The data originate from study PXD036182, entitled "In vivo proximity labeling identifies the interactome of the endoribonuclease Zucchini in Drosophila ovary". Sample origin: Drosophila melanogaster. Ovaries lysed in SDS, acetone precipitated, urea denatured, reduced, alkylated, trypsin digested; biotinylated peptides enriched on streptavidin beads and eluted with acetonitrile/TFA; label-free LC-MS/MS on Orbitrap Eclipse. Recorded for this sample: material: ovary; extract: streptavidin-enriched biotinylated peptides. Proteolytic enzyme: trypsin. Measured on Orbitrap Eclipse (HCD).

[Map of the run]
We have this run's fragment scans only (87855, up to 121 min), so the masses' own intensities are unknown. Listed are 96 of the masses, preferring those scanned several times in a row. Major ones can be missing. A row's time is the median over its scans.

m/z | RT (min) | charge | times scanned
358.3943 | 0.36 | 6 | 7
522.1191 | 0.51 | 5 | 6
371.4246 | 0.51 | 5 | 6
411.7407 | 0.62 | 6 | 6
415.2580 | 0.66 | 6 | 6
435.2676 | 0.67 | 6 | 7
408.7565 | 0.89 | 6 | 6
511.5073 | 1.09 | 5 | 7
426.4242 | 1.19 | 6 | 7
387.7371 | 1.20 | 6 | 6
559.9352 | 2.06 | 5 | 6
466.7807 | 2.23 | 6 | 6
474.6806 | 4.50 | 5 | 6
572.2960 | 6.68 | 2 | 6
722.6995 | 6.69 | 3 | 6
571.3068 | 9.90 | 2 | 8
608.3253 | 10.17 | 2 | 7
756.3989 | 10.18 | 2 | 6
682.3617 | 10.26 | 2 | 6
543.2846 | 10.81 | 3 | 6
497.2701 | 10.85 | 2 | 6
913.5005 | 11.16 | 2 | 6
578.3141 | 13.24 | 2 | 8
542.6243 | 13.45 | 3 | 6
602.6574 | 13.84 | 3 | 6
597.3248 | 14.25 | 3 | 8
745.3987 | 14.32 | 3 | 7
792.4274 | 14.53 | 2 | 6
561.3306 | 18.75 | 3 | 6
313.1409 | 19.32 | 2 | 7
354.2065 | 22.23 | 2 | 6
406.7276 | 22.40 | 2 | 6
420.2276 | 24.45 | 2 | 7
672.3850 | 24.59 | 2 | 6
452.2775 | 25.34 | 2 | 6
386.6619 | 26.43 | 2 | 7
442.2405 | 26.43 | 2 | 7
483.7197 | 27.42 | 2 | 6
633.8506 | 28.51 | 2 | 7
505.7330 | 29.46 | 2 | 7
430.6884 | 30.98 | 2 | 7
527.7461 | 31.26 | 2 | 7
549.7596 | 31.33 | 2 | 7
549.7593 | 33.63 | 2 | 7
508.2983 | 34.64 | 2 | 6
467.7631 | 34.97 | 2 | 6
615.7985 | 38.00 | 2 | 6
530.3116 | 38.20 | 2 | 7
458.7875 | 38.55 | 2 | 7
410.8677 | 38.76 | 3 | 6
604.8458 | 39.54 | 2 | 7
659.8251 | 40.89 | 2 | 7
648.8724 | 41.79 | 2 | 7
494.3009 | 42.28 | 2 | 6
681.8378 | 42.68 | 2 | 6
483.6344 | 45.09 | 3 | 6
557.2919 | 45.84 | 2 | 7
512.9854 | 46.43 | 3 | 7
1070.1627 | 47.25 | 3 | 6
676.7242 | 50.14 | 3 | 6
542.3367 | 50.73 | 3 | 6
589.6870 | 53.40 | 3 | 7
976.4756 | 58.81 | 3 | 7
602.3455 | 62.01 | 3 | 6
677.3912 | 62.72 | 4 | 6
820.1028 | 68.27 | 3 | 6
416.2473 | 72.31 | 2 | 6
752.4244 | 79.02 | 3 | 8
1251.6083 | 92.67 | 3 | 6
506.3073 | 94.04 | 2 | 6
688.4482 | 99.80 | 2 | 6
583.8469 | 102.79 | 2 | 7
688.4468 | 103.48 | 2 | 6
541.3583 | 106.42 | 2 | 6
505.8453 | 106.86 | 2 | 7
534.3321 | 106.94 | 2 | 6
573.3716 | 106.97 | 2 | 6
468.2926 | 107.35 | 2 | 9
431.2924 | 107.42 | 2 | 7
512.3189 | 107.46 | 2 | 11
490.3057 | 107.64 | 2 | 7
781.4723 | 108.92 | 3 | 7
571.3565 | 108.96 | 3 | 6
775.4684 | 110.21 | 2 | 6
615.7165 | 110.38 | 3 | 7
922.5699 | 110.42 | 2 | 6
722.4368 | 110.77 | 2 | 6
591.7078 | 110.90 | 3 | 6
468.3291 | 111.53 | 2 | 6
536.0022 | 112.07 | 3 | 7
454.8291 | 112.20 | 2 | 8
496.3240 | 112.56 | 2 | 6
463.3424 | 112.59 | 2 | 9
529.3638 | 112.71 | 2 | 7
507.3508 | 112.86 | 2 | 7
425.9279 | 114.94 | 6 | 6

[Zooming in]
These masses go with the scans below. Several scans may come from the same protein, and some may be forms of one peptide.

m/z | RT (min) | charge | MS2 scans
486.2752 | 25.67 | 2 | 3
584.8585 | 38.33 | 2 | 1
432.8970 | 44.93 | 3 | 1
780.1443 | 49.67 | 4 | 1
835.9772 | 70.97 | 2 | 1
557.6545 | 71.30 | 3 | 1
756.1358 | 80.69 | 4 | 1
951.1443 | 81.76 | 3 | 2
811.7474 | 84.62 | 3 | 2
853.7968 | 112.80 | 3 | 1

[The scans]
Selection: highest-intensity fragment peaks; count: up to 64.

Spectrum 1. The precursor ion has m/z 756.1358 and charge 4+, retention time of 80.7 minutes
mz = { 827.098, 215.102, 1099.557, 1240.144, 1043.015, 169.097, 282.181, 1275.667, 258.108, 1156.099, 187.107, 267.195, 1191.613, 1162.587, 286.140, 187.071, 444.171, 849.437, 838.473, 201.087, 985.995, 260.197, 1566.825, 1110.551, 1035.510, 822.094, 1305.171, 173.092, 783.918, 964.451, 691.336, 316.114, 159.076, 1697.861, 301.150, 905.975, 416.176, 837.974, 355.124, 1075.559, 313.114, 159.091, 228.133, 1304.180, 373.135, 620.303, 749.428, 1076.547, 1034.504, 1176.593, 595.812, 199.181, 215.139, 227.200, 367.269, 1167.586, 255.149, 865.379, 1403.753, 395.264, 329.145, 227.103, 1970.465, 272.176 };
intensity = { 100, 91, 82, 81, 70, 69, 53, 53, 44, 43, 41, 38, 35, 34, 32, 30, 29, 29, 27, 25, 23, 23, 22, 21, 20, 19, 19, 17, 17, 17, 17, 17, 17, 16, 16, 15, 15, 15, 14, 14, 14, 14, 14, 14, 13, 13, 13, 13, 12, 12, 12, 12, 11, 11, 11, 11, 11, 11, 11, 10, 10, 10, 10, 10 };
Fragment matches:
159.08 → internal-DA-CO
169.10 → internal-AP
173.09 → internal-AE-CO
187.07 → internal-DA
187.11 → a2
201.09 → internal-AE
215.10 → b2
228.13 → internal-LN
258.11 → internal-AEG
260.20 → y2
282.18 → internal-PAL
286.14 → b3
316.11 → internal-DAE
329.15 → internal-AEGA
373.14 → internal-DAEG
395.26 → internal-PALL
749.43 → y6
783.92 → y12²⁺
827.10 → y20³⁺
849.44 → y13²⁺
905.98 → y14²⁺
986.00 → y15²⁺
1034.50 → b11-NH3
1043.02 → y16²⁺
1075.56 → y8
1099.56 → y17²⁺
1156.10 → y18²⁺
1162.59 → y9
1191.61 → y19²⁺
1240.14 → y20²⁺
1275.67 → y10
1304.18 → y22²⁺
1403.75 → y11
1566.83 → y12
1697.86 → y13
Sequence: VDAEGAPALLNC(+57.02)LMYKLSYYRFGELK [almost certain]
Source protein: dolichyl-diphosphooligosaccharide--protein glycotransferase (Stt3B, Q7KN63)

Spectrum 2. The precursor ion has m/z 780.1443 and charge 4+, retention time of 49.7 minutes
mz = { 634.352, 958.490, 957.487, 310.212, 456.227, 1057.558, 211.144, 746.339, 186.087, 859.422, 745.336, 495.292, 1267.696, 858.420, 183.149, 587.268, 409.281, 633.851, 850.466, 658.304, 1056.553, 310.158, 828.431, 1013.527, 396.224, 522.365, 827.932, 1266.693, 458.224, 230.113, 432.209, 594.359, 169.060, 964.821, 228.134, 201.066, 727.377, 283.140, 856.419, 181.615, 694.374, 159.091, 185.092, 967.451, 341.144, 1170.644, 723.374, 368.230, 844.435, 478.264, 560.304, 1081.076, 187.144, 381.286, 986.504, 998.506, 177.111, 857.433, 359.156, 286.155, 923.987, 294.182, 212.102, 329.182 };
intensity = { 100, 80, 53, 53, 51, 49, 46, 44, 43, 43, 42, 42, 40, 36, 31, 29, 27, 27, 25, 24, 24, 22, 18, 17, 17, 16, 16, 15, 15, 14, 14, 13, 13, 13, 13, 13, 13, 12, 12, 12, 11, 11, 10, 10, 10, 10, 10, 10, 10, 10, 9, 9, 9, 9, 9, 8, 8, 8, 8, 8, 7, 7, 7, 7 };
Fragment matches:
159.09 → immonium W
294.18 → y2
694.37 → y6
850.47 → y8
986.50 → b8
1013.53 → y9
Sequence: KLDMAQLWSTRVEAGC(+57.02)QQYGVGLETFK at M+2 [about even]
Source protein: Large ribosomal subunit protein bL20m (mRpL20, Q9VU36), if the peptide is right

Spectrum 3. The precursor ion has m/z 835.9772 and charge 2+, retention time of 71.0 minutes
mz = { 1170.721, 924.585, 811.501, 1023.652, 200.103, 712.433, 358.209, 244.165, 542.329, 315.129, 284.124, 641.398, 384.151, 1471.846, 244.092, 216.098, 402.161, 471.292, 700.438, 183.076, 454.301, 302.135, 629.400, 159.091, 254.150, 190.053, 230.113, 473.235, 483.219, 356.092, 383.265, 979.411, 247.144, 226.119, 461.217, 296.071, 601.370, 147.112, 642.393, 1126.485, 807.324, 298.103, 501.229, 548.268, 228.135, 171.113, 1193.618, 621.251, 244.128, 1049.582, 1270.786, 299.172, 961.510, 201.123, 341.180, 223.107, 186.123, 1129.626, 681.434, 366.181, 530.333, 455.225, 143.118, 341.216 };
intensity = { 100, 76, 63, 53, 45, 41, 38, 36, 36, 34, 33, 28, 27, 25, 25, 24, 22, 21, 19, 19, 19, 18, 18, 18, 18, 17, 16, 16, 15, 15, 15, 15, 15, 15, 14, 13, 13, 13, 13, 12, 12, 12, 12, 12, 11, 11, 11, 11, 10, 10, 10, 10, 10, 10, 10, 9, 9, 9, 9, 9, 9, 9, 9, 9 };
Fragment matches:
143.12 → internal-VA-CO
147.11 → y1
171.11 → internal-VA
183.08 → b2-NH3
200.10 → b2
216.10 → internal-QD-CO
228.14 → internal-IN
244.09 → internal-QD
244.17 → y2
247.14 → internal-VF
284.12 → internal-DSV-H2O
298.10 → b3-NH3
299.17 → internal-AIN
302.14 → internal-DSV
315.13 → b3
341.18 → y3-NH3
341.22 → internal-VAVA
358.21 → y3
383.27 → internal-VIVA
384.15 → b4-H2O
402.16 → b4
471.29 → y4
473.24 → a5
483.22 → b5-H2O
501.23 → b5
542.33 → y5
641.40 → y6
712.43 → y7
811.50 → y8
924.59 → y9
1023.65 → y10
1129.63 → b11
1170.72 → y11
1471.85 → y14
Sequence: AQDSVFVIVAVAINPK [almost certain]
Source protein: Puromycin-sensitive aminopeptidase (Psa-RC, E8NH92)

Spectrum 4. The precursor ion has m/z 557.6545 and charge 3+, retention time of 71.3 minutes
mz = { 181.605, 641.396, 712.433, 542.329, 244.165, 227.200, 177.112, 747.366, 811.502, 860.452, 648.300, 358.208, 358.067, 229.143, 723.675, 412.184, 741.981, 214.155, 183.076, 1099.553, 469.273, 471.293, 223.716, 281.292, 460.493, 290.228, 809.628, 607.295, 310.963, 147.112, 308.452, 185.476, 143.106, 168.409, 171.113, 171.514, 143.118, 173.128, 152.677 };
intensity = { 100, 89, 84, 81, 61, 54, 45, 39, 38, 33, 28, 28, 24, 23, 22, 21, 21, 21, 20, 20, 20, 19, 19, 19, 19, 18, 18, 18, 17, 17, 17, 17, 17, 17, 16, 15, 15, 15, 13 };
Same neutral mass as scan 3, at another charge and at about the same time. Recurring here: scan 3's y1, y2, y3, y4, y5, y6, y7 and y8.
Fragment matches:
143.12 → internal-VA-CO
147.11 → y1
171.11 → internal-VA
183.08 → b2-NH3
244.17 → y2
358.21 → y3
471.29 → y4
542.33 → y5
641.40 → y6
648.30 → b6
712.43 → y7
747.37 → b7
811.50 → y8
860.45 → b8
Sequence: AQDSVFVIVAVAINPK [almost certain]
Source protein: Puromycin-sensitive aminopeptidase (Psa-RC, E8NH92)

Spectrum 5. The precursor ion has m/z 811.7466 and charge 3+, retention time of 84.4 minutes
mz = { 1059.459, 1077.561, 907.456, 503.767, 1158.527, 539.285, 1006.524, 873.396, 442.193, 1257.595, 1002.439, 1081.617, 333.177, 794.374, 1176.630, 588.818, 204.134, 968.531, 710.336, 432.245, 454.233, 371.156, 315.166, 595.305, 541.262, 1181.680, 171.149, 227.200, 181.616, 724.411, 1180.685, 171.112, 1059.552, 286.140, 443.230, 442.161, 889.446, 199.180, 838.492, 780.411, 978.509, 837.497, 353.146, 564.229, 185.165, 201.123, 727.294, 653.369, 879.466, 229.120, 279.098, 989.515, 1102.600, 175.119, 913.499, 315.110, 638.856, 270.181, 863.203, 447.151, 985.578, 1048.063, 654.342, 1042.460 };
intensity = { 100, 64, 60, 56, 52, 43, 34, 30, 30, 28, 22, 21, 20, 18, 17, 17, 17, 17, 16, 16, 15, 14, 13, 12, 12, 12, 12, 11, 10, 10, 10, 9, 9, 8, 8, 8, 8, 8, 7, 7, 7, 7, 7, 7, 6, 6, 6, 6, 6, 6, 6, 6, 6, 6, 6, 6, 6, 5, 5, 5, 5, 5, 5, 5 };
Fragment matches:
171.11 → a2
201.12 → internal-VE-CO
204.13 → y2
229.12 → internal-VE
270.18 → internal-VAV
279.10 → internal-YD
286.14 → internal-VGE
315.17 → y3-H2O
333.18 → y3
432.25 → y4
442.16 → internal-YDY
443.23 → b4
595.31 → y5
710.34 → y6
794.37 → b7
873.40 → y7
879.47 → a8
889.45 → b8-H2O
907.46 → b8
1002.44 → y8
1006.52 → b9
1059.46 → y9
1059.55 → b10-H2O
1077.56 → b10
1158.53 → y10
1176.63 → b11
1257.60 → y11
Sequence: TPIMSTYLVAVVVGEYDYVEGK [almost certain]
Source protein: Puromycin-sensitive aminopeptidase (Psa-RC, E8NH92)

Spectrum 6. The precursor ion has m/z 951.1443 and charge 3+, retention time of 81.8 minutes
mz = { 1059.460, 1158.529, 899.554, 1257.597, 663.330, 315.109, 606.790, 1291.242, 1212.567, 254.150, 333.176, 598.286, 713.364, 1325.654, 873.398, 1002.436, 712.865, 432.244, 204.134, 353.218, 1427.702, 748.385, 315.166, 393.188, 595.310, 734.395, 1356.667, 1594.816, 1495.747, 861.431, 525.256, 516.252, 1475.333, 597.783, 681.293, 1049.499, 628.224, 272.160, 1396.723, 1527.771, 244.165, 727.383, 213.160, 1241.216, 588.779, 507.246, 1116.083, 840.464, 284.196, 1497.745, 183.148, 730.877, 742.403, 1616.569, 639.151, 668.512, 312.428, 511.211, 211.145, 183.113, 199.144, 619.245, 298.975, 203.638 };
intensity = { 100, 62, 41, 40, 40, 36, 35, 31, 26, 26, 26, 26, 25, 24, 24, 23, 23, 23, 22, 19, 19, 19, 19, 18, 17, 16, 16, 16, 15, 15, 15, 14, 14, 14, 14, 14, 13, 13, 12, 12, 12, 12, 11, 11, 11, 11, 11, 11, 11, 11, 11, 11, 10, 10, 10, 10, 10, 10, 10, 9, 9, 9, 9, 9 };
Relative to scan 5, this peptide measures about 418.19 Da heavier. Recurring here: scan 5's y3, y4, y5, y7, y8, y9, y10 and y11. Moved by the same mass: scan 5's b4 to 861.43 (b7 here), b7 to 1212.57 (b10 here), b8 to 1325.65 (b11 here), b10 to 1495.75 (b13 here), b11 to 1594.82 (b14 here).
Fragment matches:
183.15 → internal-PI-CO
199.14 → internal-VV
204.13 → y2
211.15 → internal-PI
213.16 → internal-LV
284.20 → internal-LVA
315.17 → y3-H2O
333.18 → y3
432.24 → y4
516.25 → b9-H2O²⁺
525.26 → b9²⁺
595.31 → y5
597.78 → b10-H2O²⁺
606.79 → b10²⁺
663.33 → b11²⁺
712.87 → b12²⁺
713.36 → b6-NH3
748.39 → b13²⁺
861.43 → b7
873.40 → y7
1002.44 → y8
1049.50 → b9
1059.46 → y9
1158.53 → y10
1212.57 → b10
1257.60 → y11
1325.65 → b11
1356.67 → y12
1427.70 → y13
1495.75 → b13
1594.82 → b14
Sequence: FDRTPIMSTYLVAVVVGEYDYVEGK [almost certain]
Source protein: Puromycin-sensitive aminopeptidase (Psa-RC, E8NH92)

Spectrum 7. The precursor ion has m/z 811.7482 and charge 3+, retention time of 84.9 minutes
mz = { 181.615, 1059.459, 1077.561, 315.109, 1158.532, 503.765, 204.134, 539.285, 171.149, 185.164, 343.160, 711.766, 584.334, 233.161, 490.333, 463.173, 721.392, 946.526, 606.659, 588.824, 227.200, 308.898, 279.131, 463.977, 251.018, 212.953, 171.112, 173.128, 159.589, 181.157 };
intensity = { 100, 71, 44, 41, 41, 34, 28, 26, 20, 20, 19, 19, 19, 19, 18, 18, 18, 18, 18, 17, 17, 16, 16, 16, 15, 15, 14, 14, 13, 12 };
Same precursor as scan 5 and at about the same time. Shared peaks include scan 5's b10, y2, y9 and y10.
Fragment matches:
171.11 → a2
204.13 → y2
1059.46 → y9
1077.56 → b10
1158.53 → y10
Sequence: TPIMSTYLVAVVVGEYDYVEGK [about even]
Source protein: Puromycin-sensitive aminopeptidase (Psa-RC, E8NH92), if the peptide is right

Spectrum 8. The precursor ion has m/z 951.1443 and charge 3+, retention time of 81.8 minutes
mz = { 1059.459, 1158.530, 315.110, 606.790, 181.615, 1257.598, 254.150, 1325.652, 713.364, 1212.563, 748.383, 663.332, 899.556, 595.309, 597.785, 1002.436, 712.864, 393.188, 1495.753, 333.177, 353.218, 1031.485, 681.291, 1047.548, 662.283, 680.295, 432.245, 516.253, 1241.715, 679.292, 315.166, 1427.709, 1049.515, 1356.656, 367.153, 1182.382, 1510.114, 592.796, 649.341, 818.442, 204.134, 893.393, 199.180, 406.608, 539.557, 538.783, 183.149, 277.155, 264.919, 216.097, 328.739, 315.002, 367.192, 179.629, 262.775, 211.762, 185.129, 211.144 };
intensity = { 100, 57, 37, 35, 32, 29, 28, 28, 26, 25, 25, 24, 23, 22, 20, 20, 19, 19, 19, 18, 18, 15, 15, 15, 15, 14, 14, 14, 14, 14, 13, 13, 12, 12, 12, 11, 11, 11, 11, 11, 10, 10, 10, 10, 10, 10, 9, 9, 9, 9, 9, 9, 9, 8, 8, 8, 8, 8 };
The same precursor as scan 6 and at about the same time. Recurring here: that scan's y4, y5, y8, y9, y10, y11, y12 and y13.
Fragment matches:
183.15 → internal-PI-CO
204.13 → y2
211.14 → internal-PI
277.16 → internal-YL
315.17 → y3-H2O
333.18 → y3
432.25 → y4
516.25 → b9-H2O²⁺
595.31 → y5
597.79 → b10-H2O²⁺
606.79 → b10²⁺
663.33 → b11²⁺
712.86 → b12²⁺
713.36 → b6-NH3
748.38 → b13²⁺
1002.44 → y8
1031.49 → b9-H2O
1049.52 → b9
1059.46 → y9
1158.53 → y10
1212.56 → b10
1257.60 → y11
1325.65 → b11
1356.66 → y12
1427.71 → y13
1495.75 → b13
Sequence: FDRTPIMSTYLVAVVVGEYDYVEGK [almost certain]
Source protein: Puromycin-sensitive aminopeptidase (Psa-RC, E8NH92)

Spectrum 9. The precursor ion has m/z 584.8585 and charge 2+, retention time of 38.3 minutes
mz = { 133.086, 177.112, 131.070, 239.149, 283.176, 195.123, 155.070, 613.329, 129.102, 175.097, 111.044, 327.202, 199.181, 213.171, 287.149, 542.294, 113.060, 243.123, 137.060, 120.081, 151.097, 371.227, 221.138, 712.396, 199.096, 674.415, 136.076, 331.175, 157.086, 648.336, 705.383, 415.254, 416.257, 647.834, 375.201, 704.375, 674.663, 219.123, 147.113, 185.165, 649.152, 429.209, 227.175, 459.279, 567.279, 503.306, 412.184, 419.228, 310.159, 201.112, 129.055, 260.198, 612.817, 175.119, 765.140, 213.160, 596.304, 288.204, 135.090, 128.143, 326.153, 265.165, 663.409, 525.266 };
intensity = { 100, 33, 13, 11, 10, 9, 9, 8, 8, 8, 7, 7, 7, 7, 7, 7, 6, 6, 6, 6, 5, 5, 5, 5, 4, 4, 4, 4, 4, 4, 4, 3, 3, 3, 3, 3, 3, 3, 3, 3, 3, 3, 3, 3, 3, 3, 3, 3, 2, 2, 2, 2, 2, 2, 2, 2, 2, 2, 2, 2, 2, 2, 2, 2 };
Fragment matches: no assignments
Sequence: no peptide assigned

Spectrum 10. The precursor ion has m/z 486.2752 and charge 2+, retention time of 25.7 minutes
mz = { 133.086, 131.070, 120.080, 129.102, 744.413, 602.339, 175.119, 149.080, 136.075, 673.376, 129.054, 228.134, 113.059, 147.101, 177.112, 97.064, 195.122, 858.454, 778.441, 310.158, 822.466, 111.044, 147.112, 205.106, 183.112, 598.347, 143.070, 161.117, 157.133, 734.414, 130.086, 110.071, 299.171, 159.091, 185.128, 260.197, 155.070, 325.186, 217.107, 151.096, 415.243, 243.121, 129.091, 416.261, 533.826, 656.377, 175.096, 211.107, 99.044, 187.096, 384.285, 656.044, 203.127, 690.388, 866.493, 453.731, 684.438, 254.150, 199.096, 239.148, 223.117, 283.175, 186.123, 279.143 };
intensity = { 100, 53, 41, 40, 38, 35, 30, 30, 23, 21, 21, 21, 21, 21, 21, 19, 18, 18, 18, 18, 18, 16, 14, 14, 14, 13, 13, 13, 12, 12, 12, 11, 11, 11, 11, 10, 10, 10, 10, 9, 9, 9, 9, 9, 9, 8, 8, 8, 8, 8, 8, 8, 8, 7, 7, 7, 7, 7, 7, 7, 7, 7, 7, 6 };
Fragment matches:
159.09 → immonium W
175.12 → y1
211.11 → b2-NH3
228.13 → b2
299.17 → b3
416.26 → y3
602.34 → y4
673.38 → y5
744.41 → y6
858.45 → y7
Sequence: LNAAWLQR [almost certain]
Source protein: Puromycin-sensitive aminopeptidase (Psa-RC, E8NH92)

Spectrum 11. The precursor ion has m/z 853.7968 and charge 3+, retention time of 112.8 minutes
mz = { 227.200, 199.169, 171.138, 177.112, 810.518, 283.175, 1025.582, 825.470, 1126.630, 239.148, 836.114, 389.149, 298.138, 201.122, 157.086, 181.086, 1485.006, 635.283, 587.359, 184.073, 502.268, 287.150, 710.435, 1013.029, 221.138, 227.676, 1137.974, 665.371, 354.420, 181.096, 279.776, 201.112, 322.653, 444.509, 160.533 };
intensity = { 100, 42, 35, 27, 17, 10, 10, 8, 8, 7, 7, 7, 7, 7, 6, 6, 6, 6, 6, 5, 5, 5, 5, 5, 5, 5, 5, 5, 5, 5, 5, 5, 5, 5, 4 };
Fragment matches:
201.12 → a2
389.15 → b3
635.28 → b5
825.47 → y7
1025.58 → y9
1126.63 → y10
Sequence: DIC(+57.02)VFLAPIFSGLTSISTYLLTK [about even]
Source protein: dolichyl-diphosphooligosaccharide--protein glycotransferase (Stt3B, Q7KN63), if the peptide is right

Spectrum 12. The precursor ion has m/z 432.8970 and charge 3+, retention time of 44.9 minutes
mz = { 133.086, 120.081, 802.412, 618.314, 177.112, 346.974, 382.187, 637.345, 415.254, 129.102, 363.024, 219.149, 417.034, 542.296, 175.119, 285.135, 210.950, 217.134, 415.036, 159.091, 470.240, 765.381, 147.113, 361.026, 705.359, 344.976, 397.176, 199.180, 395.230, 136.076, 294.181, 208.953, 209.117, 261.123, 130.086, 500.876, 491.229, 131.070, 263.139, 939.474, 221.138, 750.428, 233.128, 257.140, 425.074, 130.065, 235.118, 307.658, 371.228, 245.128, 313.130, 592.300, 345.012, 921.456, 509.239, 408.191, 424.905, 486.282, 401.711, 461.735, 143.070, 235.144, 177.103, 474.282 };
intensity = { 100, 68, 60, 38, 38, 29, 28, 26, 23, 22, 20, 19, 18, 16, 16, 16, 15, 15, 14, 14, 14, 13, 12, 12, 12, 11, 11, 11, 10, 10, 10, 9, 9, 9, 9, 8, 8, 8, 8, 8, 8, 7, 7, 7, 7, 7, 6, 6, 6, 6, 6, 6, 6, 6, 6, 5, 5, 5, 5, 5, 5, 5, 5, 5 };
Fragment matches:
120.08 → immonium F
129.10 → y1-H2O
130.09 → y1-NH3
136.08 → immonium Y
147.11 → y1
263.14 → y4-NH3²⁺
294.18 → y2
382.19 → internal-PFH
395.23 → y3
401.71 → y6²⁺
408.19 → internal-PYF
470.24 → y7²⁺
509.24 → internal-PYFT
542.30 → y4
592.30 → y9²⁺
705.36 → y5
802.41 → y6
921.46 → y7-H2O
939.47 → y7
Sequence: IPFHPYFTFK [almost certain]
Source protein: Cytochrome b (mt:Cyt-b, P18935)

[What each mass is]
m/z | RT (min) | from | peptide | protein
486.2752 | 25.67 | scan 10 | LNAAWLQR | Psa-RC
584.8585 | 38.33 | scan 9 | unknown | -
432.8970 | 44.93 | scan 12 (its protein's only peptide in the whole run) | IPFHPYFTFK | mt:Cyt-b (rests on one peptide)
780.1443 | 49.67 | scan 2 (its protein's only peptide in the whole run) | KLDMAQLWSTRVEAGC(+57.02)QQYGVGLETFK at M+2 (only a guess) | mRpL20, if the peptide is right (rests on one peptide)
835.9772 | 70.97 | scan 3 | AQDSVFVIVAVAINPK | Psa-RC
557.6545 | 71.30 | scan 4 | AQDSVFVIVAVAINPK | Psa-RC
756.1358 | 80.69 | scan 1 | VDAEGAPALLNC(+57.02)LMYKLSYYRFGELK | Stt3B
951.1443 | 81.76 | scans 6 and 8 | FDRTPIMSTYLVAVVVGEYDYVEGK | Psa-RC
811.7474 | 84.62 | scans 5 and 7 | TPIMSTYLVAVVVGEYDYVEGK | Psa-RC
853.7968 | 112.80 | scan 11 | DIC(+57.02)VFLAPIFSGLTSISTYLLTK (uncertain) | Stt3B, if the peptide is right

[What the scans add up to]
- Scans 3, 4, 5, 6, 8 and 10: 4 peptides of Puromycin-sensitive aminopeptidase (Psa-RC, E8NH92). These scans cover residues 398-422, 969-984 and 1055-1062 of its 1075 residues. Scan 7 may belong here too.